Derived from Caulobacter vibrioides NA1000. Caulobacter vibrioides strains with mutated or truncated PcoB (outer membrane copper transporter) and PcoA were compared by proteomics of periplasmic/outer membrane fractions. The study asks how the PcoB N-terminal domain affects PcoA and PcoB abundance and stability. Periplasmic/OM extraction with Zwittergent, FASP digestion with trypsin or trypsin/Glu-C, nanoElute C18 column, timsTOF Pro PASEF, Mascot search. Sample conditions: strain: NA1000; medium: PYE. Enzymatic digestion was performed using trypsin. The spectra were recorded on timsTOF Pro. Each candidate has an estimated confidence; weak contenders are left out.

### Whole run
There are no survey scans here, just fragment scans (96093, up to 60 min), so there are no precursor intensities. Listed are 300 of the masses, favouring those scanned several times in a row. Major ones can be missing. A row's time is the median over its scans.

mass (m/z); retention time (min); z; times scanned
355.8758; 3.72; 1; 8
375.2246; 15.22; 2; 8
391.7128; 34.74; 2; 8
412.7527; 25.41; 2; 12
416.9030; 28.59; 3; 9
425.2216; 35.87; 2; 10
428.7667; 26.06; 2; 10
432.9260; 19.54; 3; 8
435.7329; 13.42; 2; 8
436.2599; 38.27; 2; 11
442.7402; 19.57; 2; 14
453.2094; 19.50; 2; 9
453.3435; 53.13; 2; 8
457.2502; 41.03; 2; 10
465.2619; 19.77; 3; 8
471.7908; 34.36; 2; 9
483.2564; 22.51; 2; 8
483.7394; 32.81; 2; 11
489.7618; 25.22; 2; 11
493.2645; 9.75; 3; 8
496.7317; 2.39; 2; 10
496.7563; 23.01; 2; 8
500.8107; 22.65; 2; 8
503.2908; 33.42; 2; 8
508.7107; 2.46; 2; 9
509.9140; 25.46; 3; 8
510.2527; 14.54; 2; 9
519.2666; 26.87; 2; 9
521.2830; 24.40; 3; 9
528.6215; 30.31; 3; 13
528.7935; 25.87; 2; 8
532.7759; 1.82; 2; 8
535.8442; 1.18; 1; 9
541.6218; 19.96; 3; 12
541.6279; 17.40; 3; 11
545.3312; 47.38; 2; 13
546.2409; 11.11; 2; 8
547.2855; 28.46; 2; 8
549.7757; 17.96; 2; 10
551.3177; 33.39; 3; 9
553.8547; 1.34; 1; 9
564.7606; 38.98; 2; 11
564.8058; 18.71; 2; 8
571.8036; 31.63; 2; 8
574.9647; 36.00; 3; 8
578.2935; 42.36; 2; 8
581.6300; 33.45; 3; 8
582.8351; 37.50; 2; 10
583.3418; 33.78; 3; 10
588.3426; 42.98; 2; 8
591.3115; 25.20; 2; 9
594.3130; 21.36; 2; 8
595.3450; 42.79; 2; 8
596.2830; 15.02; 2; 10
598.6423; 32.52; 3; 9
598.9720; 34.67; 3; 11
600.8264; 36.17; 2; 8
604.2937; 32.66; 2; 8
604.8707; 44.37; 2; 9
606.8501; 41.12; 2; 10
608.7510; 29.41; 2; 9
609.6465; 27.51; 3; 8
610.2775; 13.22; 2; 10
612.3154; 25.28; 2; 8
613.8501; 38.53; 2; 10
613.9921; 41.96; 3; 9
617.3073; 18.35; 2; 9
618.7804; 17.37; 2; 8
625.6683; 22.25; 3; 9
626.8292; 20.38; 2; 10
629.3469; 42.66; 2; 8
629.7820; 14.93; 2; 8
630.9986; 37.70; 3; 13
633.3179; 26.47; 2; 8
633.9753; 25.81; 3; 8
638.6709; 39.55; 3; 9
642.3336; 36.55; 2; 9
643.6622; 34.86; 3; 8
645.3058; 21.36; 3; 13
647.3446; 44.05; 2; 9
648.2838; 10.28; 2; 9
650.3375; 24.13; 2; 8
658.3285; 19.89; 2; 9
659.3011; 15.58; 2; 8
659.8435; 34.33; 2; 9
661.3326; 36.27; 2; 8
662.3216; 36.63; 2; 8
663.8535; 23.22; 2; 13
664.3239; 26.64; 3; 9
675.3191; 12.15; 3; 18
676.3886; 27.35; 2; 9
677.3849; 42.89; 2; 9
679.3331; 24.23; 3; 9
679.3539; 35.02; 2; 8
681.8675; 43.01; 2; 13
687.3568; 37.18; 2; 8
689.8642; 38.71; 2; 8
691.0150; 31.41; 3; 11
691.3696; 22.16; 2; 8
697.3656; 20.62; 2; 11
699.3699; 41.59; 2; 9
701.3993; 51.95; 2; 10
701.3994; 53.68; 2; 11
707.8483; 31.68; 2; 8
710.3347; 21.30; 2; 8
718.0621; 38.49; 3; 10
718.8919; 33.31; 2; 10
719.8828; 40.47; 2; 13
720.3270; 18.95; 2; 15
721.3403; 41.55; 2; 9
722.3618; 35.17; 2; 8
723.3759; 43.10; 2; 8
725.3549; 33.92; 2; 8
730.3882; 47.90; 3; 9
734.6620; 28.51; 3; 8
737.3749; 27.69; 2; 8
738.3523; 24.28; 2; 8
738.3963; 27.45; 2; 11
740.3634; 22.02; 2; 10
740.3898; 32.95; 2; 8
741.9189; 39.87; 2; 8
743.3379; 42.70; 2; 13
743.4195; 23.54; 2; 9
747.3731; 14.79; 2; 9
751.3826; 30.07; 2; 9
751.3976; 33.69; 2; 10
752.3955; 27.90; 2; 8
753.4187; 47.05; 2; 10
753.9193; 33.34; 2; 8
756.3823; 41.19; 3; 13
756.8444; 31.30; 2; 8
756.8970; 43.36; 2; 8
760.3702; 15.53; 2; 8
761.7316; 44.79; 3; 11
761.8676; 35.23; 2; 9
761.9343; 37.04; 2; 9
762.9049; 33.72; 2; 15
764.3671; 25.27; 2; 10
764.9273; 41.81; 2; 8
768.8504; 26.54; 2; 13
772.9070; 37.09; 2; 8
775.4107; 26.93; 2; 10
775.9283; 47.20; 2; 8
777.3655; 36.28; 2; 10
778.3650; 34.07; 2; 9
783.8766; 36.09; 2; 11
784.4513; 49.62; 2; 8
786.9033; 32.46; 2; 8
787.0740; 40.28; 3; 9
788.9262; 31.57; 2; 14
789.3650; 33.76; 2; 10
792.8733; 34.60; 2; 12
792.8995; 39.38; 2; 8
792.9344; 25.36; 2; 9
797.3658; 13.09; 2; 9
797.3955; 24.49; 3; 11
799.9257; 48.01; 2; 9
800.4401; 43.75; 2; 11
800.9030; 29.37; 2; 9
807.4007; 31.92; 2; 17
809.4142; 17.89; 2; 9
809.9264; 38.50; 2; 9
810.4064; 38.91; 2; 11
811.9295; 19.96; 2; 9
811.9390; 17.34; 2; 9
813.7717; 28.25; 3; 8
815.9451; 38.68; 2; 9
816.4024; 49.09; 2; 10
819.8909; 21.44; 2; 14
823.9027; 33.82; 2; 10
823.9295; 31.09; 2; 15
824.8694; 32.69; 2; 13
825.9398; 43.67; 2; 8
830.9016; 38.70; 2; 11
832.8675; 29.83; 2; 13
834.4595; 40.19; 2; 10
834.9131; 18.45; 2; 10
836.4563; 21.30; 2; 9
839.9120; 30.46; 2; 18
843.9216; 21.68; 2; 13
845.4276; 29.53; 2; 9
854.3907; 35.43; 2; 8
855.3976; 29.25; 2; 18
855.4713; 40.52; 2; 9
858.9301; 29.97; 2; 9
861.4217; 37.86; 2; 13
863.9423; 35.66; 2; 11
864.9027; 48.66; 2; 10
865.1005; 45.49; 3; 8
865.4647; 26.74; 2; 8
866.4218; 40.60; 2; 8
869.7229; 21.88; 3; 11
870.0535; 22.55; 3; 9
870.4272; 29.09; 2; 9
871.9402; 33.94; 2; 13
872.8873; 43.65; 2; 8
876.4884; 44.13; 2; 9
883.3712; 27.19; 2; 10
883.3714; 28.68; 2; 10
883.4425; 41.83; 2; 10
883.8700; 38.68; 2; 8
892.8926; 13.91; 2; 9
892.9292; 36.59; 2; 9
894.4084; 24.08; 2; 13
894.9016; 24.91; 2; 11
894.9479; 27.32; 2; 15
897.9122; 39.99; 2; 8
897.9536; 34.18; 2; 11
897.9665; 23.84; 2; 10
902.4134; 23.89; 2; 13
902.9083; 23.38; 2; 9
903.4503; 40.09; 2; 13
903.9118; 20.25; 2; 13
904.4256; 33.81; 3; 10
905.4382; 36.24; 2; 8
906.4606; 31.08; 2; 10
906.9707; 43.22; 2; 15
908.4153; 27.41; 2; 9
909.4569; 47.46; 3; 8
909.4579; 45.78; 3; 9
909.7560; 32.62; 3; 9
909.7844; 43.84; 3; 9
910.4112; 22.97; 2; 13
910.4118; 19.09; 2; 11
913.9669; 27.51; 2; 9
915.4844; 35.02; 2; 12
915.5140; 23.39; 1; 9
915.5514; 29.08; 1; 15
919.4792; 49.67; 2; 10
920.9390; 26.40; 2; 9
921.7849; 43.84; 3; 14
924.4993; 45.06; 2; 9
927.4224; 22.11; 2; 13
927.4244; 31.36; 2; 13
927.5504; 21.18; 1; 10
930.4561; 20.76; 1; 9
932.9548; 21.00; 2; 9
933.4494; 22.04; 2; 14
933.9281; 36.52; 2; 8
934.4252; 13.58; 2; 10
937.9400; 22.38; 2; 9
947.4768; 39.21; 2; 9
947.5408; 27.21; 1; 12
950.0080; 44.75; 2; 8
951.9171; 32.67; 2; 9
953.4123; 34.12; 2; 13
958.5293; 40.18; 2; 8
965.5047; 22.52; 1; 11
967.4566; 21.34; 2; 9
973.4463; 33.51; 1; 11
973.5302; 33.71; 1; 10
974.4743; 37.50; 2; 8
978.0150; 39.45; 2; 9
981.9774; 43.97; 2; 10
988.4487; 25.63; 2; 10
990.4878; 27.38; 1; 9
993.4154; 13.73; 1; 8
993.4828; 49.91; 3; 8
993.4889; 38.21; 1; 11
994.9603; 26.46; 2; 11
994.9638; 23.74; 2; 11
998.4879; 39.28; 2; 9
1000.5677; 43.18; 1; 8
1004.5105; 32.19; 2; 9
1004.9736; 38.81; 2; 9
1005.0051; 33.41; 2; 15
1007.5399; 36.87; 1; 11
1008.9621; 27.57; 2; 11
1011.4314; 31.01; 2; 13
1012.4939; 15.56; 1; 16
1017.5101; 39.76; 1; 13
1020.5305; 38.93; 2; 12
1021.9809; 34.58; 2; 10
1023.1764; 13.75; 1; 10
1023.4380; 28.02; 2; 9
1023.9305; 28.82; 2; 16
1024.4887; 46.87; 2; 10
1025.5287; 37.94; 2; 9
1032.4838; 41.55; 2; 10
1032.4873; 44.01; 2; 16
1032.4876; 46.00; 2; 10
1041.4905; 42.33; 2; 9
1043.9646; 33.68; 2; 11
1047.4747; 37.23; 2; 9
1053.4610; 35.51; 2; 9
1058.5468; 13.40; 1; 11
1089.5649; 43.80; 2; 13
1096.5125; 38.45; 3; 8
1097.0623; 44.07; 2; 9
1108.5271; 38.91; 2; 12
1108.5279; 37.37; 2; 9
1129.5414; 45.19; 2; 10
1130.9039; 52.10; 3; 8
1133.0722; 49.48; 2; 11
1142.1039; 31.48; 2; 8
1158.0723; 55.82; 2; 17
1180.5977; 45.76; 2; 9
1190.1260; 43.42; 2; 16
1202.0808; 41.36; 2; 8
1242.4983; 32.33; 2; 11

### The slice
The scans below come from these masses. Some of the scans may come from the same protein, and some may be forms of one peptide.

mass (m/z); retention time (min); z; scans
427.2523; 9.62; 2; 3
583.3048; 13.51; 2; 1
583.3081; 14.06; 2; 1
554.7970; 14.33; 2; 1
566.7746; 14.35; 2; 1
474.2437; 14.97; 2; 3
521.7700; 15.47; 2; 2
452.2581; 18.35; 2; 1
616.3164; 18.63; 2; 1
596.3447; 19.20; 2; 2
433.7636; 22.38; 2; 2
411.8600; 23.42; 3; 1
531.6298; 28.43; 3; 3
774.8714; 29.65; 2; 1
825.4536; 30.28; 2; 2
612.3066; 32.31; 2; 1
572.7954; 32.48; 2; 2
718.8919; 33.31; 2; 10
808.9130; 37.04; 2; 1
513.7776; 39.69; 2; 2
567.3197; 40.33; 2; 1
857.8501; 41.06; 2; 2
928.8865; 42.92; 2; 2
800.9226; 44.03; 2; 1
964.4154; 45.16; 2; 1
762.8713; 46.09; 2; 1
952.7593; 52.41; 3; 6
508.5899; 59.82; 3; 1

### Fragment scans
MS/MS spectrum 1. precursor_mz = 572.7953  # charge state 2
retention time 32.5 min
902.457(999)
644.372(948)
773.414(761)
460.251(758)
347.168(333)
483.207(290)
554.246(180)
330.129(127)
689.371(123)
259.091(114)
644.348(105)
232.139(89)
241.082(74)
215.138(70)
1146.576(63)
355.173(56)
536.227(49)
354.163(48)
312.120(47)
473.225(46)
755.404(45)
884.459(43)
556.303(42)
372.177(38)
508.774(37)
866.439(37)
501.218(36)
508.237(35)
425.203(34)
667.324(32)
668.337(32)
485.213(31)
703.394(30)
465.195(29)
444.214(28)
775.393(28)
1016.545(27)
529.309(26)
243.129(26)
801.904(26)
Labelled peaks:
| m/z | ion |
|---|---|
| 232.14 | y2 +GR |
| 347.17 | y3 +D |
| 460.25 | y4 +L |
| 644.37 | y6 +AL |
| 773.41 | y7 +E |
| 902.46 | y8 +E |
| 372.18 | b3 +EIE |
| 501.22 | b4 +E |
| 556.30 | y5-NH3 |
| 755.40 | y7-H2O |
| 354.16 | b3-H2O |
| 483.21 | b4-H2O |
| 554.25 | b5-H2O |
| 667.32 | b6-H2O |
| 215.14 | a2 |
| 473.23 | a4 |
| 241.08 | EE-H2O internal |
| 259.09 | EE internal |
| 312.12 | EEA-H2O internal |
| 330.13 | EEA internal |
Assignment: EIEEALLDGR
P(correct): 99%
Source protein: Porphobilinogen deaminase (hemC, B8GXG1)

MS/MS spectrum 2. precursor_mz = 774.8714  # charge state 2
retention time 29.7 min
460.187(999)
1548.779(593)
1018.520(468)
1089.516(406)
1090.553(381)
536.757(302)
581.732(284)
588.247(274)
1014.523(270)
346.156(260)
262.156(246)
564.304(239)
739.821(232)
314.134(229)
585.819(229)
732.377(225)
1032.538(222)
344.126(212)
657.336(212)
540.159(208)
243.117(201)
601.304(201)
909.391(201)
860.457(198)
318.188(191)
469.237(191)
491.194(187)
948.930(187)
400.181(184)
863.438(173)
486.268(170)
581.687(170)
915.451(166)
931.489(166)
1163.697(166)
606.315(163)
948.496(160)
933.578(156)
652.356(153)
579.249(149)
Labelled peaks:
| m/z | ion |
|---|---|
| 262.16 | y2 +SR |
| 732.38 | y6 |
| 860.46 | y7 +Q |
| 1018.52 | y9 +AS |
| 460.19 | b5 |
| 486.27 | y4-H2O |
| 536.76 | y10-NH3++ |
Assignment: ADMAAAASQEVELSR
P(correct): 50%
Alternatives: none of these (prob. 50%)
Source protein: TonB accessory protein exbB (exbB, A0A0H3CAE9), if the peptide is right

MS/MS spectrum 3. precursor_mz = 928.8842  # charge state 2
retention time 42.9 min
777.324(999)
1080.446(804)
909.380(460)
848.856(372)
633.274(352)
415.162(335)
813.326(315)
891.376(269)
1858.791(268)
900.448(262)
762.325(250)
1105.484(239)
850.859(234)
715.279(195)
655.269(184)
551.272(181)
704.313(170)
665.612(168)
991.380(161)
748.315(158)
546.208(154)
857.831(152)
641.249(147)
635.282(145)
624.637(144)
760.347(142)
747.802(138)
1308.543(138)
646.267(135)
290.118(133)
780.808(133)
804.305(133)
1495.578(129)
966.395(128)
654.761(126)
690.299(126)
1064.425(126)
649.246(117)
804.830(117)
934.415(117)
Labelled peaks:
| m/z | ion |
|---|---|
| 777.32 | y8 |
| 891.38 | y9 +N |
| 633.27 | b6 |
| 909.38 | b8 +FE |
| 966.40 | b9 +G |
| 1080.45 | b10 +N |
| 1308.54 | b12 +PM |
| 762.33 | b7-H2O |
| 415.16 | PMAD internal |
| 546.21 | PMADM internal |
Assignment: ISSSEEFEGNPMADMAAA
P(correct): 90%
Source protein: TonB accessory protein exbB (exbB, A0A0H3CAE9)

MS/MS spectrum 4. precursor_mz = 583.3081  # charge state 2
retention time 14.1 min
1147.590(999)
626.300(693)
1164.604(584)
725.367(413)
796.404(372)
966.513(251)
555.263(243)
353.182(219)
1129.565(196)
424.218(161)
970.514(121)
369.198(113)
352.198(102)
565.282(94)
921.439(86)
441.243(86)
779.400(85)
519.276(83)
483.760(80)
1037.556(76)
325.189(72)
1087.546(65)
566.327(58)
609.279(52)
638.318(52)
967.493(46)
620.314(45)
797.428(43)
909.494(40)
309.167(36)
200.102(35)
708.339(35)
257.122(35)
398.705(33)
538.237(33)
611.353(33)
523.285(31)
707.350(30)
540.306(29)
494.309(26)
Labelled peaks:
| m/z | ion |
|---|---|
| 369.20 | y2 +H[Carbamidomethyl]R |
| 555.26 | y4 +GE |
| 626.30 | y5 +A |
| 725.37 | y6 +V |
| 796.40 | y7 +A |
| 398.71 | y7++ |
| 909.49 | y8 +L |
| 966.51 | y9 +G |
| 483.76 | y9++ |
| 1037.56 | y10 +A |
| 519.28 | y10++ |
| 200.10 | b2 +QA |
| 257.12 | b3 +G |
| 441.24 | b5 +LA |
| 540.31 | b6 +V |
| 611.35 | b7 +A |
| 797.43 | b9 +GE |
| 538.24 | y4-NH3 |
| 609.28 | y5-NH3 |
| 707.35 | y6-H2O |
| 708.34 | y6-NH3 |
| 352.20 | b4-H2O |
| 353.18 | b4-NH3 |
| 424.22 | b5-NH3 |
| 523.29 | b6-NH3 |
| 779.40 | b9-H2O |
Assignment: QAGLAVAGEH[Carbamidomethyl]R
P(correct): 75%
Alternatives: none of these (prob. 25%)
Source protein: TonB accessory protein exbB (exbB, A0A0H3CAE9), if the peptide is right

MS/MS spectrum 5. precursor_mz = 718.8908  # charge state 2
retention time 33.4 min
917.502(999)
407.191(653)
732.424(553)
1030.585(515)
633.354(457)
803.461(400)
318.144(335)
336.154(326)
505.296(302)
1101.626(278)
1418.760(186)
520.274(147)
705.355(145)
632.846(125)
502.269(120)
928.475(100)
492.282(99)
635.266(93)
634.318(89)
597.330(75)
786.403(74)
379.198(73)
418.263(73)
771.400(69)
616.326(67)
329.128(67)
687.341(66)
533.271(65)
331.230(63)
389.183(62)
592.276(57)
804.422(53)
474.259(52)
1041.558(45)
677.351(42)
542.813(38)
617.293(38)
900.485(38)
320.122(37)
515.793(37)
Labelled peaks:
| m/z | ion |
|---|---|
| 331.23 | y3 +LAK |
| 418.26 | y4 +S |
| 505.30 | y5 +S |
| 633.35 | y6 +Q |
| 732.42 | y7 +V |
| 803.46 | y8 +A |
| 917.50 | y9 +N |
| 1030.59 | y10 +I |
| 515.79 | y10++ |
| 1101.63 | y11 +A |
| 632.85 | y12++ +Y |
| 336.15 | b3 +ATY |
| 407.19 | b4 +A |
| 520.27 | b5 +I |
| 634.32 | b6 +N |
| 705.36 | b7 +A |
| 804.42 | b8 +V |
| 616.33 | y6-NH3 |
| 318.14 | b3-H2O |
| 389.18 | b4-H2O |
| 502.27 | b5-H2O |
| 617.29 | b6-NH3 |
| 687.34 | b7-H2O |
| 379.20 | a4 |
| 492.28 | a5 |
Assignment: ATYAINAVQSSLAK
P(correct): 99%
Source protein: TonB accessory protein exbB (exbB, A0A0H3CAE9)

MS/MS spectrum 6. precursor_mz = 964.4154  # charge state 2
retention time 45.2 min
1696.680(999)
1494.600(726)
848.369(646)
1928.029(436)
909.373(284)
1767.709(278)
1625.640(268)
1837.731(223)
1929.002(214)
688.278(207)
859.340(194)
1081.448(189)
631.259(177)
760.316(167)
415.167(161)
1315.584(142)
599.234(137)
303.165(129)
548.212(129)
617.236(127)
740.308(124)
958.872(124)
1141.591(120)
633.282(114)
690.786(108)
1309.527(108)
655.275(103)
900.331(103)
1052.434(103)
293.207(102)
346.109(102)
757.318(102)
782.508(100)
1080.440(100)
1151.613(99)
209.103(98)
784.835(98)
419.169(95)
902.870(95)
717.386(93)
Against scan 3, this peptide measures about 71.06 Da heavier. Recurring here: scan 3's b8 and b10. Moved by the same mass: that scan's y8 to 848.37 (y9 here).
Labelled peaks:
| m/z | ion |
|---|---|
| 303.17 | y4 |
| 848.37 | y9 |
| 909.37 | b8 |
| 1080.44 | b10 +GN |
| 1494.60 | b14 |
| 1625.64 | b15 +M |
| 1696.68 | b16 +A |
| 1767.71 | b17 +A |
| 617.24 | PMADMA internal |
Assignment: ISSSEEFEGNPMADMAAAA
P(correct): 70%
Alternatives: none of these (prob. 30%)
Source protein: TonB accessory protein exbB (exbB, A0A0H3CAE9), if the peptide is right

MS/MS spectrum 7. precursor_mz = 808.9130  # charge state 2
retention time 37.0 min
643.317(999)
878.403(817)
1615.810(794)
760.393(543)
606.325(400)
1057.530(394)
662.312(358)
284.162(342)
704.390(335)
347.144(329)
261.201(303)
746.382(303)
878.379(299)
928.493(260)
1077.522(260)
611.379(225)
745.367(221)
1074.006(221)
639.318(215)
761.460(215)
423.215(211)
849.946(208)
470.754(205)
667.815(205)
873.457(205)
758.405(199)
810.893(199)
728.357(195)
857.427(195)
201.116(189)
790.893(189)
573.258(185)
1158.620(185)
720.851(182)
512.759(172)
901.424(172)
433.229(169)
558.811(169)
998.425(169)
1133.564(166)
Labelled peaks:
| m/z | ion |
|---|---|
| 643.32 | y6 |
| 928.49 | y9 +ALT |
| 1057.53 | y10 +E |
| 760.39 | b7 |
| 284.16 | b3-CH4SO |
Assignment: LSM[Oxidation]IVEALTPDGAQR
P(correct): 90%
Source protein: Porphobilinogen deaminase (hemC, B8GXG1)

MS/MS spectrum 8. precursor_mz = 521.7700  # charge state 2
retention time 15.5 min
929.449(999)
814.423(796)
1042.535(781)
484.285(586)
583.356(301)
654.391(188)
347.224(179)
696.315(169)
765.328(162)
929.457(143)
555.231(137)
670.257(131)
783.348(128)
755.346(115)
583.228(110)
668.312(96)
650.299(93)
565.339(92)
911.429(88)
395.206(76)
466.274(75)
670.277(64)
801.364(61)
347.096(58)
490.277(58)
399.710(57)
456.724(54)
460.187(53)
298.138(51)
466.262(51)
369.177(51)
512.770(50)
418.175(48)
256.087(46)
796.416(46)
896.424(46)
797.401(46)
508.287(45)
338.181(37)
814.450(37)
Labelled peaks:
| m/z | ion |
|---|---|
| 347.22 | y3 +SLK |
| 484.29 | y4 +H |
| 583.36 | y5 +V |
| 654.39 | y6 +A |
| 814.42 | y7 +C[Carbamidomethyl] |
| 929.45 | y8 +D |
| 460.19 | b4 |
| 696.32 | b6 +VH |
| 783.35 | b7 +S |
| 896.42 | b8 +L |
| 466.27 | y4-H2O |
| 565.34 | y5-H2O |
| 796.42 | y7-H2O |
| 797.40 | y7-NH3 |
| 911.43 | y8-H2O |
| 456.72 | y8-NH3++ |
| 765.33 | b7-H2O |
| 755.35 | a7 |
| 512.77 | precursor-H2O++ |
| 1042.54 | precursor |
| 338.18 | HSL internal |
| 395.21 | AVHS internal |
Assignment: IDC[Carbamidomethyl]AVHSLK
P(correct): 99%
Source protein: Porphobilinogen deaminase (hemC, B8GXG1)

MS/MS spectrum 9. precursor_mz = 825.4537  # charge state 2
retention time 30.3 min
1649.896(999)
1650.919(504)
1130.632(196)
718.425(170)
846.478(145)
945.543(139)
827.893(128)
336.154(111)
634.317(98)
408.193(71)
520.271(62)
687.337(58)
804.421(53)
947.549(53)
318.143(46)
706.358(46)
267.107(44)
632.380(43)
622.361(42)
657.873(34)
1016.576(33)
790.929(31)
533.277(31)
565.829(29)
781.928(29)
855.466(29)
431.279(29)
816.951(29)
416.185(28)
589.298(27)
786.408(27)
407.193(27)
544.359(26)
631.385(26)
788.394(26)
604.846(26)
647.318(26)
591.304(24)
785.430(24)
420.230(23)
Compared with scan 5, this peptide measures about 213.13 Da heavier. The peaks in common include scan 5's b3, b4, b5, b6 and b8. Shifted by that mass: scan 5's y3 to 544.36 (y4 here), y4 to 631.39 (y5 here), y5 to 718.43 (y6 here), y6 to 846.48 (y7 here), y7 to 945.54 (y8 here).
Labelled peaks:
| m/z | ion |
|---|---|
| 431.28 | y3 +AK[Carbamidomethyl]R |
| 544.36 | y4 +L |
| 631.39 | y5 +S |
| 718.43 | y6 +S |
| 846.48 | y7 +Q |
| 945.54 | y8 +V |
| 1016.58 | y9 +A |
| 1130.63 | y10 +N |
| 565.83 | y10++ |
| 622.36 | y11++ +I |
| 657.87 | y12++ +A |
| 336.15 | b3 +ATY |
| 407.19 | b4 +A |
| 520.27 | b5 +I |
| 634.32 | b6 +N |
| 804.42 | b8 +AV |
| 318.14 | b3-H2O |
| 687.34 | b7-H2O |
| 786.41 | b8-H2O |
| 816.95 | precursor-NH3++ |
| 1649.90 | precursor |
Assignment: ATYAINAVQSSLAK[Carbamidomethyl]R
P(correct): 70%
Alternatives: none of these (prob. 30%)
Source protein: TonB accessory protein exbB (exbB, A0A0H3CAE9), if the peptide is right

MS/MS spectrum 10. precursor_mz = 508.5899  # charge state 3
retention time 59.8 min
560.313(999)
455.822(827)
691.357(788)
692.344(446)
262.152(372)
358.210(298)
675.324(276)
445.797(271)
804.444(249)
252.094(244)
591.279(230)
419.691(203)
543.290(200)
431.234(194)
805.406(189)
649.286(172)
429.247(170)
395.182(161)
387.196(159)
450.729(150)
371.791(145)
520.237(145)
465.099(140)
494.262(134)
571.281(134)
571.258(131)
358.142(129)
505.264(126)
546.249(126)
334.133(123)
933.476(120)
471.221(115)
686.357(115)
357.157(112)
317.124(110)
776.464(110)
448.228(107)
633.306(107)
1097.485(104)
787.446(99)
Labelled peaks:
| m/z | ion |
|---|---|
| 262.15 | y2 +SR |
| 560.31 | y5 +NAI |
| 691.36 | y6 +M |
| 804.44 | y7 +L |
| 933.48 | y8 +E |
| 520.24 | b5 |
| 591.28 | b6 +A |
| 358.21 | y3-NH3 |
| 429.25 | y4-NH3 |
| 543.29 | y5-NH3 |
Assignment: SEGFVAELMNAISR
P(correct): 90%
Source protein: TonB accessory protein exbB (exbB, A0A0H3CAE9)

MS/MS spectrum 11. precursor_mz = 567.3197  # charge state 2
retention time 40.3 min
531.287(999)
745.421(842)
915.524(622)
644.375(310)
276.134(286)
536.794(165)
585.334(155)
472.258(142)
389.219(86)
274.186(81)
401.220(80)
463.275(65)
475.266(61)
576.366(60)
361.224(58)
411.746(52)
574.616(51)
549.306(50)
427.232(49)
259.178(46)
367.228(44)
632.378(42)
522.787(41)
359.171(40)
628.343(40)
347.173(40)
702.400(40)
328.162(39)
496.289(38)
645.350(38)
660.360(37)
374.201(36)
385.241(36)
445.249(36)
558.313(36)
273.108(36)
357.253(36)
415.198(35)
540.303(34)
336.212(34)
Labelled peaks:
| m/z | ion |
|---|---|
| 274.19 | y2 +VR |
| 531.29 | y5 +GAE |
| 644.38 | y6 +L |
| 745.42 | y7 +T |
| 915.52 | y9 +GL |
| 276.13 | b3 +AFG |
| 389.22 | b4 +L |
| 660.36 | b7 +TLG |
| 522.79 | y10-H2O++ |
| 472.26 | b5-H2O |
| 585.33 | b6-H2O |
| 361.22 | a4 |
| 632.38 | a7 |
| 558.31 | precursor-H2O++ |
| 385.24 | GLTL internal |
Assignment: AFGLTLGAEVR
P(correct): 99%
Source protein: Porphobilinogen deaminase (hemC, B8GXG1)

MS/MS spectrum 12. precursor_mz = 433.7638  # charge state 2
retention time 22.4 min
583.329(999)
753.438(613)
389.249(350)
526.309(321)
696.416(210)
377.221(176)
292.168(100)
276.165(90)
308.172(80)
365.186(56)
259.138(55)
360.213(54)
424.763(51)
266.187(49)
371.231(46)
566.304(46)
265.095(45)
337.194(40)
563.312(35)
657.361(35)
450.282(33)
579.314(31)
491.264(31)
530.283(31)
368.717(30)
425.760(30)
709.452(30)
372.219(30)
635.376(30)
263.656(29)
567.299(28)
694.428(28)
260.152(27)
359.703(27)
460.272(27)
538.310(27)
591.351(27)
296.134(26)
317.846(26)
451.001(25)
Labelled peaks:
| m/z | ion |
|---|---|
| 276.17 | y2 +TR |
| 389.25 | y3 +L |
| 526.31 | y4 +H |
| 263.66 | y4++ |
| 583.33 | y5 +G |
| 292.17 | y5++ |
| 696.42 | y6 +L |
| 753.44 | y7 +G |
| 377.22 | y7++ |
| 259.14 | y2-NH3 |
| 372.22 | y3-NH3 |
| 566.30 | y5-NH3 |
| 266.19 | b3-H2O |
| 424.76 | precursor-H2O++ |
| 308.17 | LGH internal |
Assignment: LGLGHLTR
P(correct): 99%
Source protein: Porphobilinogen deaminase (hemC, B8GXG1)

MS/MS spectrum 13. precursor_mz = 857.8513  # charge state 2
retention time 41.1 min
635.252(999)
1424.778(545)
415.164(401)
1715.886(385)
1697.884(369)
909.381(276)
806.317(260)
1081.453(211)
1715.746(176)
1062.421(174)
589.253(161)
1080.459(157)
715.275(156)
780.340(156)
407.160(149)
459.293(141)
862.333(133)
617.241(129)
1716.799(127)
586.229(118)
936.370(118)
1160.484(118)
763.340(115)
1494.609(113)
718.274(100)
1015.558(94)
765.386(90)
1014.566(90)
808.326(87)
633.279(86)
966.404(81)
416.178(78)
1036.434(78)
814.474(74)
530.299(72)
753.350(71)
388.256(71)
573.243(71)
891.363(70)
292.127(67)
Relative to scan 3, the neutral mass is about 142.07 Da lighter. Recurring here: that scan's b6, b8, b9 and b10. Moved by the same mass: that scan's y8 to 635.25 (y6 here).
Labelled peaks:
| m/z | ion |
|---|---|
| 407.16 | y4 |
| 635.25 | y6 +PM |
| 806.32 | y8 +GN |
| 633.28 | b6 |
| 780.34 | b7 +F |
| 909.38 | b8 +E |
| 966.40 | b9 +G |
| 1080.46 | b10 +N |
| 1494.61 | b14 |
| 617.24 | y6-H2O |
| 1160.48 | b11-NH3 |
| 415.16 | PMAD internal |
Assignment: ISSSEEFEGNPMADMA
P(correct): 90%
Source protein: TonB accessory protein exbB (exbB, A0A0H3CAE9)

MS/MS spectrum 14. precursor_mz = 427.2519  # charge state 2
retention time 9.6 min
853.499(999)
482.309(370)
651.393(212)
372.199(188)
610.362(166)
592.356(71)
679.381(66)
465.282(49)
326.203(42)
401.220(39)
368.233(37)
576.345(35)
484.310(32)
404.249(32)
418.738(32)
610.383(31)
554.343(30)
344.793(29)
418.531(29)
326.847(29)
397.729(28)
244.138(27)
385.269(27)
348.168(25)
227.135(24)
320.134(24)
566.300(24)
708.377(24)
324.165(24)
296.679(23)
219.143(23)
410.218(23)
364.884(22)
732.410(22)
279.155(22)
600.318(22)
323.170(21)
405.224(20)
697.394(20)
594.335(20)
Labelled peaks:
| m/z | ion |
|---|---|
| 482.31 | y4 |
| 610.36 | y5 +Q |
| 244.14 | b2 +SR |
| 372.20 | b3 +Q |
| 566.30 | b5 +PP |
| 679.38 | b6 +I |
| 368.23 | y3-NH3 |
| 465.28 | y4-NH3 |
| 651.39 | a6 |
| 418.74 | precursor-NH3++ |
| 853.50 | precursor |
| 323.17 | QPP internal |
Assignment: SRQPPIR
P(correct): 95%
Source protein: Porphobilinogen deaminase (hemC, B8GXG1)

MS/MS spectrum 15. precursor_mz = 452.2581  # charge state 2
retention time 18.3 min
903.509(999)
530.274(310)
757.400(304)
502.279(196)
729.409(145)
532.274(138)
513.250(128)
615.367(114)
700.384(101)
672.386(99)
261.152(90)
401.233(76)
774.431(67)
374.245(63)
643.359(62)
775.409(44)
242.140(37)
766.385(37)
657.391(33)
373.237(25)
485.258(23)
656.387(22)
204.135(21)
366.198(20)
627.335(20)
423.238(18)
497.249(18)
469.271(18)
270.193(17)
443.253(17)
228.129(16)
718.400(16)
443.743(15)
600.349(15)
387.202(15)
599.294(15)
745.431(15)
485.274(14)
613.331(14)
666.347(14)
Labelled peaks:
| m/z | ion |
|---|---|
| 204.14 | y2 +GK |
| 261.15 | y3 +G |
| 374.25 | y4 +I |
| 270.19 | b2 +RL |
| 401.23 | b3 +M |
| 530.27 | b4 +E |
| 643.36 | b5 +I |
| 700.38 | b6 +G |
| 757.40 | b7 +G |
| 485.27 | y5-H2O |
| 729.41 | y7-H2O |
| 513.25 | b4-NH3 |
| 373.24 | a3 |
| 502.28 | a4 |
| 615.37 | a5 |
| 672.39 | a6 |
| 443.25 | precursor-H2O++ |
| 443.74 | precursor-NH3++ |
| 903.51 | precursor |
Assignment: RLMEIGGK
P(correct): 99%
Source protein: Porphobilinogen deaminase (hemC, B8GXG1)

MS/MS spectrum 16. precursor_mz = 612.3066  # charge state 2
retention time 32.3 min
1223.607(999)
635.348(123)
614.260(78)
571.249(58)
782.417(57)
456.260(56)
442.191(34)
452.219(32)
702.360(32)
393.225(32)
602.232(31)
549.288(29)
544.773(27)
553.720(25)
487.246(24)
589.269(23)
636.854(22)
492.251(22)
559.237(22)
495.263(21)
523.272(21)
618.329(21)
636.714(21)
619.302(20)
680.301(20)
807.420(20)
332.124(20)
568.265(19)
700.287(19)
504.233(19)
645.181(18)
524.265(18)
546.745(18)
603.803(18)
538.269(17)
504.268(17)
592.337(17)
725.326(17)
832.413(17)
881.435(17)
Labelled peaks:
| m/z | ion |
|---|---|
| 393.23 | y3 +AFR |
| 635.35 | y5 +LE |
| 782.42 | y6 +F |
| 442.19 | b4 |
| 618.33 | y5-NH3 |
| 504.27 | y8-H2O++ |
| 571.25 | b5-H2O |
| 1223.61 | precursor |
Assignment: [Gln->pyro-Glu]-QSDKFLEAFR
P(correct): 90%
Source protein: TonB accessory protein exbB (exbB, A0A0H3CAE9)

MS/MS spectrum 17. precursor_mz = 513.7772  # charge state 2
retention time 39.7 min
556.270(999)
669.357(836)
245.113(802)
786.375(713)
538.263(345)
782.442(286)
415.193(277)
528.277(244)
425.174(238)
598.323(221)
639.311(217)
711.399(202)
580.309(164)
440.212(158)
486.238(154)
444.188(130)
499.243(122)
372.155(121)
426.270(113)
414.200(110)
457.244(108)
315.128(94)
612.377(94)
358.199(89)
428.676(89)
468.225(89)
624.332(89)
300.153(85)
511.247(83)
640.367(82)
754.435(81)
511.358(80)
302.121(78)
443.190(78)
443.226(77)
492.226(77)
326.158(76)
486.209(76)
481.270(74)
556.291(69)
Labelled peaks:
| m/z | ion |
|---|---|
| 245.11 | y2 +PE |
| 358.20 | y3 +L |
| 372.16 | b5 |
| 443.19 | b6 +A |
| 556.27 | b7 +I |
| 669.36 | b8 +I |
| 782.44 | b9 +L |
| 425.17 | b6-H2O |
| 538.26 | b7-H2O |
| 415.19 | a6 |
| 528.28 | a7 |
| 300.15 | DAI internal |
Assignment: AAGGDAIILPE
P(correct): 99%
Source protein: Porphobilinogen deaminase (hemC, B8GXG1)

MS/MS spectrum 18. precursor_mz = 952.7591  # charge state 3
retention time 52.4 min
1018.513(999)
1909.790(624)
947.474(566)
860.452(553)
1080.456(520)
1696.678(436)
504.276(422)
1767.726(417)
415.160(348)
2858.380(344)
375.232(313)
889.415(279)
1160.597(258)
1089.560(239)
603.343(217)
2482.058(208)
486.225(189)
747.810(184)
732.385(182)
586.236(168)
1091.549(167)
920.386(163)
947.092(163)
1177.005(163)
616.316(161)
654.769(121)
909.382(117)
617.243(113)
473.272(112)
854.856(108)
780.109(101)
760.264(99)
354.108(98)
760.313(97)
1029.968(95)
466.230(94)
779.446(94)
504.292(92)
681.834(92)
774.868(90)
Labelled peaks:
| m/z | ion |
|---|---|
| 375.23 | y3 +LSR |
| 504.28 | y4 +E |
| 603.34 | y5 +V |
| 732.39 | y6 +E |
| 860.45 | y7 +Q |
| 947.47 | y8 +S |
| 1018.51 | y9 +A |
| 1089.56 | y10 +A |
| 1160.60 | y11 +A |
| 616.32 | y12++ +A |
| 681.83 | y13++ +M |
| 774.87 | y15++ +AD |
| 1177.01 | y22++ |
| 909.38 | b8 |
| 1080.46 | b10 +GN |
| 1696.68 | b16 |
| 1767.73 | b17 +A |
| 1909.79 | b19 +AA |
| 2482.06 | b24 |
| 1029.97 | y20-H2O++ |
| 486.23 | b5-H2O |
| 947.09 | precursor-NH3+++ |
| 415.16 | PMAD internal |
| 617.24 | PMADMA internal |
Assignment: ISSSEEFEGNPMADMAAAASQEVELSR
P(correct): 99%
Source protein: TonB accessory protein exbB (exbB, A0A0H3CAE9)

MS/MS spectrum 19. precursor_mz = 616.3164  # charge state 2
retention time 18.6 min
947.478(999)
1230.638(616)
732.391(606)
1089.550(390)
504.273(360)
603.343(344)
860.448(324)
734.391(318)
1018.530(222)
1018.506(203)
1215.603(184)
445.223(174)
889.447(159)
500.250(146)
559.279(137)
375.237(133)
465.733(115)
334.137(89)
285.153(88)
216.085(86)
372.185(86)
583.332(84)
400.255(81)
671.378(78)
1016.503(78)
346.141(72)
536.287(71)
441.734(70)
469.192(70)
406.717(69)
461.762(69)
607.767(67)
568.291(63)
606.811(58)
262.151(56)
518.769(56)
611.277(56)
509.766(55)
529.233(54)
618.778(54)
Compared with scan 18, the neutral mass is about 1624.64 Da lighter. Shared peaks include that scan's y3, y4, y5, y6, y7, y8, y9 and y10. Moved by the same mass: scan 18's b19 to 285.15 (b4 here).
Labelled peaks:
| m/z | ion |
|---|---|
| 262.15 | y2 +SR |
| 375.24 | y3 +L |
| 504.27 | y4 +E |
| 603.34 | y5 +V |
| 732.39 | y6 +E |
| 860.45 | y7 +Q |
| 947.48 | y8 +S |
| 1018.51 | y9 +A |
| 509.77 | y9++ |
| 1089.55 | y10 +A |
| 285.15 | b4 |
| 372.19 | b5 +S |
| 500.25 | b6 +Q |
| 465.73 | y8-NH3++ |
| 611.28 | b7-H2O |
Assignment: AAAASQEVELSR
P(correct): 99%
Source protein: TonB accessory protein exbB (exbB, A0A0H3CAE9)

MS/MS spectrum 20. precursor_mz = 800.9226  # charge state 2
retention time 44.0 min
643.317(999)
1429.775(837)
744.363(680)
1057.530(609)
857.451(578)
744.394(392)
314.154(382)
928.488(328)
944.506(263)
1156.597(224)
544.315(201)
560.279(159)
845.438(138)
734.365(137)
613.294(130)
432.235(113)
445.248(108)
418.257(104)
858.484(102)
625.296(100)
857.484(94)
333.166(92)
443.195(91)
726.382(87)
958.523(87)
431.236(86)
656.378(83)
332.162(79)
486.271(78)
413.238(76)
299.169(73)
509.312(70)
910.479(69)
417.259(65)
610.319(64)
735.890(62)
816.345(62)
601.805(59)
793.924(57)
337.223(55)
Against scan 7, this peptide measures about 15.98 Da lighter. Recurring here: scan 7's y6, y9 and y10.
Labelled peaks:
| m/z | ion |
|---|---|
| 431.24 | y4 |
| 643.32 | y6 +PD |
| 744.36 | y7 +T |
| 857.45 | y8 +L |
| 928.49 | y9 +A |
| 1057.53 | y10 +E |
| 1156.60 | y11 +V |
| 332.16 | b3 +LSM |
| 445.25 | b4 +I |
| 544.32 | b5 +V |
| 744.39 | b7 +EA |
| 857.48 | b8 +L |
| 958.52 | b9 +T |
| 625.30 | y6-H2O |
| 910.48 | y9-H2O |
| 314.15 | b3-H2O |
| 726.38 | b7-H2O |
| 413.24 | IVEA internal |
| 858.48 | b8 13C |
Assignment: LSMIVEALTPDGAQR
P(correct): 99%
Source protein: Porphobilinogen deaminase (hemC, B8GXG1)
Further peaks fit a co-eluting peptide: AVPIQFPIGSESNLK, charge 2, m/z 800.44; its peaks: b5 509.31, b6 656.38, y7 734.37, y9 944.51, y13 1429.78

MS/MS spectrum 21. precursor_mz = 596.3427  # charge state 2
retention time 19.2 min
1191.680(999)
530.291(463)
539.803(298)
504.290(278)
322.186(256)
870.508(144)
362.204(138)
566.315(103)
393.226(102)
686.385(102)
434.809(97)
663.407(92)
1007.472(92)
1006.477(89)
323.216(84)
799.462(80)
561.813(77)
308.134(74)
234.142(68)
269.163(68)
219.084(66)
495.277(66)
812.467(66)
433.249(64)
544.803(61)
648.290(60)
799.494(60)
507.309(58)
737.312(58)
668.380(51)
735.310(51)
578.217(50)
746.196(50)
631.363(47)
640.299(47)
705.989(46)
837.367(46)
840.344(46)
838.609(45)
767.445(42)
Labelled peaks:
| m/z | ion |
|---|---|
| 234.14 | y2 +SK |
| 362.20 | y4 +GA |
| 433.25 | y5 +A |
| 530.29 | y6 +P |
| 686.39 | y8 +GV |
| 799.46 | y9 +L |
| 870.51 | y10 +A |
| 504.29 | y11++ +H |
| 539.80 | y12++ +A |
| 322.19 | b3 +IAH |
| 393.23 | b4 +A |
| 668.38 | y8-H2O |
| 495.28 | y11-H2O++ |
| 812.47 | b9-H2O |
Assignment: IAHALGVPAGASK
P(correct): 99%
Source protein: Porphobilinogen deaminase (hemC, B8GXG1)

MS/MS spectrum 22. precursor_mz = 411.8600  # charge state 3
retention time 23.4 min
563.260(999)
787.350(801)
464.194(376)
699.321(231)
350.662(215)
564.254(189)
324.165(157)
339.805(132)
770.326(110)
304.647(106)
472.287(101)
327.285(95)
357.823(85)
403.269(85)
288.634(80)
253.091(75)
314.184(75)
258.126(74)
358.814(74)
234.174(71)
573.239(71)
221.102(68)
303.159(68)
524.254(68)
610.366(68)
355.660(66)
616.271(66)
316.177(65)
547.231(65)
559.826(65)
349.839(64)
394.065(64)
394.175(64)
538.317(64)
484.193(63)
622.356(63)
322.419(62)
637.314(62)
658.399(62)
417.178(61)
Labelled peaks:
| m/z | ion |
|---|---|
| 464.19 | y3 +C[Carbamidomethyl]ER |
| 563.26 | y4 +V |
| 350.66 | y5++ +H |
| 787.35 | y6 +S |
| 394.18 | y6++ |
| 524.25 | y8++ +FI |
| 349.84 | y8+++ |
| 770.33 | y6-NH3 |
| 324.17 | SHV internal |
| 484.19 | SHVC[Carbamidomethyl] internal |
Assignment: DAFISHVC[Carbamidomethyl]ER
P(correct): 99%
Source protein: Porphobilinogen deaminase (hemC, B8GXG1)

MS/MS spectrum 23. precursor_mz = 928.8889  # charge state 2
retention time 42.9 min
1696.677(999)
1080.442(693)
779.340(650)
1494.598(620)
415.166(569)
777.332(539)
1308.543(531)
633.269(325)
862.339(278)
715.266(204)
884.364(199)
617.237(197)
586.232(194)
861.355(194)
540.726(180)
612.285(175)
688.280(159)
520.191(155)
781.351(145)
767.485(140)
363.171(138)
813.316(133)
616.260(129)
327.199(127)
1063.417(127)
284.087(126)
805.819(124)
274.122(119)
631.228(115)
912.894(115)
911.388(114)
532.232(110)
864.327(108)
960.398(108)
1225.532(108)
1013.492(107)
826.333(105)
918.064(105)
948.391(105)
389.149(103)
Same precursor as scan 3 and at about the same time. Shared peaks include scan 3's b6, b10, b12 and y8.
Labelled peaks:
| m/z | ion |
|---|---|
| 363.17 | y4 |
| 777.33 | y8 |
| 948.39 | y10 +GN |
| 633.27 | b6 |
| 1080.44 | b10 |
| 1308.54 | b12 +PM |
| 1494.60 | b14 +AD |
| 1696.68 | b16 +MA |
| 1063.42 | b10-NH3 |
| 274.12 | MAA internal |
| 389.15 | ADMA internal |
| 415.17 | PMAD internal |
| 617.24 | PMADMA internal |
Assignment: ISSSEEFEGNPMADMAAA
P(correct): 90%
Source protein: TonB accessory protein exbB (exbB, A0A0H3CAE9)

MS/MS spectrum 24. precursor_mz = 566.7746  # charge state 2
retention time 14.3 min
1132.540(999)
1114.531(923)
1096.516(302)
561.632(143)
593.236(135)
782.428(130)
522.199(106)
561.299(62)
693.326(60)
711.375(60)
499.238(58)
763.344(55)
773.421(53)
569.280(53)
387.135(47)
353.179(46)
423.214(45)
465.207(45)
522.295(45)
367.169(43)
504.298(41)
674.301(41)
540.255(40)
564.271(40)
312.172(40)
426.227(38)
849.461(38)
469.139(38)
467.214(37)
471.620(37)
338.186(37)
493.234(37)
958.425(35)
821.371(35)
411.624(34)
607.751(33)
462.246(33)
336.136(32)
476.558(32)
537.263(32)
Labelled peaks:
| m/z | ion |
|---|---|
| 312.17 | y2 +HR |
| 522.20 | y4 +GE[Cation:Al] |
| 593.24 | y5 +A |
| 763.34 | y7 +AV |
| 821.37 | b9 |
| 958.43 | b10 +H |
| 674.30 | y6-H2O |
| 353.18 | b4-NH3 |
| 522.30 | b6-H2O |
| 1132.54 | precursor |
Assignment: QAGLAVAGEHR plus an aluminium ion in place of three protons (+23.958 Da), site not determined
P(correct): 40%
Alternatives: none of these (prob. 60%)
Source protein: TonB accessory protein exbB (exbB, A0A0H3CAE9), if the peptide is right

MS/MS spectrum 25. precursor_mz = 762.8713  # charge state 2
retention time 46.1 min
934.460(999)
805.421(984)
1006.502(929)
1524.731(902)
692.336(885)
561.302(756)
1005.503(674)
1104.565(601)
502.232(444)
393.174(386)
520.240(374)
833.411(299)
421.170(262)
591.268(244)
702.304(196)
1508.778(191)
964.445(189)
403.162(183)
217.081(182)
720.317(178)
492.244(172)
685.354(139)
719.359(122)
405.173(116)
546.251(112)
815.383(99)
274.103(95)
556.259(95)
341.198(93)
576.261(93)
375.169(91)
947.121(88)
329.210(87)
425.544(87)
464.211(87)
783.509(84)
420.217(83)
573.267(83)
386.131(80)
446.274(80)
Against scan 10, the neutral mass is about 0.98 Da heavier. The peaks in common include scan 10's b5 and b6. Moved by the same mass: scan 10's y5 to 561.30, y6 to 692.34, y7 to 805.42, y8 to 934.46.
Labelled peaks:
| m/z | ion |
|---|---|
| 446.27 | y4 |
| 561.30 | y5 +N[Deamidated] |
| 692.34 | y6 +M |
| 805.42 | y7 +L |
| 934.46 | y8 +E |
| 1005.50 | y9 +A |
| 1104.57 | y10 +V |
| 719.36 | y13++ +EGF |
| 217.08 | b2 +SE |
| 274.10 | b3 +G |
| 421.17 | b4 +F |
| 520.24 | b5 +V |
| 591.27 | b6 +A |
| 720.32 | b7 +E |
| 833.41 | b8 +L |
| 964.45 | b9 +M |
| 403.16 | b4-H2O |
| 502.23 | b5-H2O |
| 573.27 | b6-H2O |
| 702.30 | b7-H2O |
| 815.38 | b8-H2O |
| 393.17 | a4 |
| 492.24 | a5 |
| 1524.73 | precursor |
Assignment: SEGFVAELMN[Deamidated]AISR
P(correct): 98%
Source protein: TonB accessory protein exbB (exbB, A0A0H3CAE9)

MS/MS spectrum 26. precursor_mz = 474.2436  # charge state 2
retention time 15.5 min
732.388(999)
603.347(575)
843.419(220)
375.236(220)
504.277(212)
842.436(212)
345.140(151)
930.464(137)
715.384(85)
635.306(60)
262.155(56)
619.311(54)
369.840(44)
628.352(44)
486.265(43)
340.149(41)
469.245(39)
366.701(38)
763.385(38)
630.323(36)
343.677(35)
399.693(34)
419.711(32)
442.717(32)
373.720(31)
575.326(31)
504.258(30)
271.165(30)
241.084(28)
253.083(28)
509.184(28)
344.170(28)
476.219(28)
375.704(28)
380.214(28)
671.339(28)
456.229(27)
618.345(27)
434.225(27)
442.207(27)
Relative to scan 19, this peptide measures about 284.15 Da lighter. Recurring here: scan 19's y2, y3, y4, y5 and y6.
Labelled peaks:
| m/z | ion |
|---|---|
| 262.16 | y2 +SR |
| 375.24 | y3 +L |
| 504.28 | y4 +E |
| 603.35 | y5 +V |
| 732.39 | y6 +E |
| 366.70 | y6++ |
| 345.14 | b3 +SQE |
| 486.27 | y4-H2O |
| 842.44 | y7-H2O |
| 843.42 | y7-NH3 |
Assignment: SQEVELSR
P(correct): 99%
Source protein: TonB accessory protein exbB (exbB, A0A0H3CAE9)

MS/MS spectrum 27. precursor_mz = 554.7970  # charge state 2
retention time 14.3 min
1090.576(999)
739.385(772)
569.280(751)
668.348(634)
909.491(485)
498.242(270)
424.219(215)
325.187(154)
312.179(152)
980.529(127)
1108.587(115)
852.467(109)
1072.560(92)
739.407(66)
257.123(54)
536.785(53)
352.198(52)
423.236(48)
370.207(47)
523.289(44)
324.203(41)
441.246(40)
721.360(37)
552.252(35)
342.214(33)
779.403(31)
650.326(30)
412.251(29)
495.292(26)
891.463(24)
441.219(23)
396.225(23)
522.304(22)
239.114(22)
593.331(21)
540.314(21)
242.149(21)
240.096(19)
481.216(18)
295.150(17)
Labelled peaks:
| m/z | ion |
|---|---|
| 312.18 | y2 +HR |
| 441.22 | y3 +E |
| 498.24 | y4 +G |
| 569.28 | y5 +A |
| 668.35 | y6 +V |
| 739.39 | y7 +A |
| 852.47 | y8 +L |
| 909.49 | y9 +G |
| 980.53 | y10 +A |
| 257.12 | b3 +QAG |
| 370.21 | b4 +L |
| 441.25 | b5 +A |
| 540.31 | b6 +V |
| 295.15 | y2-NH3 |
| 481.22 | y4-NH3 |
| 552.25 | y5-NH3 |
| 239.11 | b3-H2O |
| 240.10 | b3-NH3 |
| 352.20 | b4-H2O |
| 423.24 | b5-H2O |
| 424.22 | b5-NH3 |
| 522.30 | b6-H2O |
| 523.29 | b6-NH3 |
| 779.40 | b9-H2O |
| 342.21 | a4 |
| 1108.59 | precursor |
| 242.15 | AGL internal |
Assignment: QAGLAVAGEHR
P(correct): 99%
Source protein: TonB accessory protein exbB (exbB, A0A0H3CAE9)

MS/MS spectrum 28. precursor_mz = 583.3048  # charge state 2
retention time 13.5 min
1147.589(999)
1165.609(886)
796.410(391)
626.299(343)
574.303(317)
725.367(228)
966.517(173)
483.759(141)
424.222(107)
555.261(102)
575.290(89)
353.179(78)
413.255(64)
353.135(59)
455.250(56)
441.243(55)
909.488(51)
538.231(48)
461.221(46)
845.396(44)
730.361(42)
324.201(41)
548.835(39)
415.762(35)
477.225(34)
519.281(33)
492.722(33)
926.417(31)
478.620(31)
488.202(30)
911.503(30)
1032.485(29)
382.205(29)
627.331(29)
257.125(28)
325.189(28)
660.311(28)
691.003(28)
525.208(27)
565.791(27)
Against scan 27, this peptide measures about 57.02 Da heavier. Recurring here: scan 27's b3 and b5. Shifted by that mass: that scan's y4 to 555.26, y5 to 626.30, y6 to 725.37, y7 to 796.41, y8 to 909.49.
Labelled peaks:
| m/z | ion |
|---|---|
| 555.26 | y4 |
| 626.30 | y5 +A |
| 725.37 | y6 +V |
| 796.41 | y7 +A |
| 909.49 | y8 +L |
| 455.25 | y8++ |
| 966.52 | y9 +G |
| 483.76 | y9++ |
| 519.28 | y10++ +A |
| 257.13 | b3 +QAG |
| 441.24 | b5 +LA |
| 538.23 | y4-NH3 |
| 353.18 | b4-NH3 |
| 424.22 | b5-NH3 |
| 574.30 | precursor-H2O++ |
| 1165.61 | precursor |
Assignment: QAGLAVAGEH[Carbamidomethyl]R
P(correct): 70%
Alternatives: QAGLAVAGE[Carbamidomethyl]HR (prob. 5%); none of these (prob. 25%)
The site of the modification is ambiguous.
Source protein: TonB accessory protein exbB (exbB, A0A0H3CAE9), if the peptide is right

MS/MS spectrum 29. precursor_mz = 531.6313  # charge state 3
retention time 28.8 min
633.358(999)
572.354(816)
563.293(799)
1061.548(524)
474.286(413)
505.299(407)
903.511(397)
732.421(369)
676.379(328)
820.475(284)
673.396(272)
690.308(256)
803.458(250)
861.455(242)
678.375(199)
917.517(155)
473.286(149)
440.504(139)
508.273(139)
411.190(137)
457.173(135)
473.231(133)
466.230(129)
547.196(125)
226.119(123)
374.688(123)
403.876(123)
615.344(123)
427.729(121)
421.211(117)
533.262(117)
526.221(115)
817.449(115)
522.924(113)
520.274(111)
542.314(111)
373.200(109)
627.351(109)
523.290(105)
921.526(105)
Against scan 5, this peptide measures about 156.11 Da heavier. The peaks in common include scan 5's y5, y6, y7, y8 and y9. Moved by the same mass: scan 5's b4 to 563.29 (b5 here), b5 to 676.38 (b6 here), b7 to 861.46 (b8 here).
Labelled peaks:
| m/z | ion |
|---|---|
| 505.30 | y5 |
| 633.36 | y6 +Q |
| 732.42 | y7 +V |
| 803.46 | y8 +A |
| 917.52 | y9 +N |
| 563.29 | b5 |
| 676.38 | b6 +I |
| 861.46 | b8 +NA |
| 615.34 | y6-H2O |
| 542.31 | y11-H2O++ |
Assignment: RATYAINAVQSSLAK
P(correct): 90%
Source protein: TonB accessory protein exbB (exbB, A0A0H3CAE9)

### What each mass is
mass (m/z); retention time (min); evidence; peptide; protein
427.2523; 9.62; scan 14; SRQPPIR; hemC
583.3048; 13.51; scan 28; QAGLAVAGEH[Carbamidomethyl]R (uncertain); exbB, if the peptide is right
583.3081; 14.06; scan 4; QAGLAVAGEH[Carbamidomethyl]R (uncertain); exbB, if the peptide is right
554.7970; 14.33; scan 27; QAGLAVAGEHR; exbB
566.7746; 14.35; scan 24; QAGLAVAGEHR with an aluminium ion in place of three protons (+23.958 Da); the site is not settled (only a guess); exbB, if the peptide is right
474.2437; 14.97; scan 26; SQEVELSR; exbB
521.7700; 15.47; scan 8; IDC[Carbamidomethyl]AVHSLK; hemC
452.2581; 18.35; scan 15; RLMEIGGK; hemC
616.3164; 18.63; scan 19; AAAASQEVELSR; exbB
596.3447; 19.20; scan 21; IAHALGVPAGASK; hemC
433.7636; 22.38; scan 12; LGLGHLTR; hemC
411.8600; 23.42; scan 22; DAFISHVC[Carbamidomethyl]ER; hemC
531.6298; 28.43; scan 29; RATYAINAVQSSLAK; exbB
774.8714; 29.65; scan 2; ADMAAAASQEVELSR (uncertain); exbB, if the peptide is right
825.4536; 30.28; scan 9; ATYAINAVQSSLAK[Carbamidomethyl]R (uncertain); exbB, if the peptide is right
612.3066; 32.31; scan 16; [Gln->pyro-Glu]-QSDKFLEAFR; exbB
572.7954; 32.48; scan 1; EIEEALLDGR; hemC
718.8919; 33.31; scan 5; ATYAINAVQSSLAK; exbB
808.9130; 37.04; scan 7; LSM[Oxidation]IVEALTPDGAQR; hemC
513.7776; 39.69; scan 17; AAGGDAIILPE; hemC
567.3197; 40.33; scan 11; AFGLTLGAEVR; hemC
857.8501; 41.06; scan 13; ISSSEEFEGNPMADMA; exbB
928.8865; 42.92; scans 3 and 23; ISSSEEFEGNPMADMAAA; exbB
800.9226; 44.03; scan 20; LSMIVEALTPDGAQR; hemC
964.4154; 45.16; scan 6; ISSSEEFEGNPMADMAAAA (uncertain); exbB, if the peptide is right
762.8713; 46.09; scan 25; SEGFVAELMN[Deamidated]AISR; exbB
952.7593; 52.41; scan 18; ISSSEEFEGNPMADMAAAASQEVELSR; exbB
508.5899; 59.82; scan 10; SEGFVAELMNAISR; exbB

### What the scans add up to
- Scans 1, 7, 8, 11, 12, 14, 15, 17, 20, 21 and 22: 10 peptides of Porphobilinogen deaminase (hemC, B8GXG1). These scans cover residues 2-8, 28-40, 63-70, 76-94, 117-126, 188-195, 267-281 and 301-322 of its 322 residues.
- Scans 3, 5, 10, 13, 16, 18, 19, 23, 25, 26, 27 and 29: 10 peptides of TonB accessory protein exbB (exbB, A0A0H3CAE9). These scans cover residues 121-130, 141-178, 184-198 and 283-296 of its 302 residues. Scans 2, 4, 6, 9, 24 and 28 may belong here too.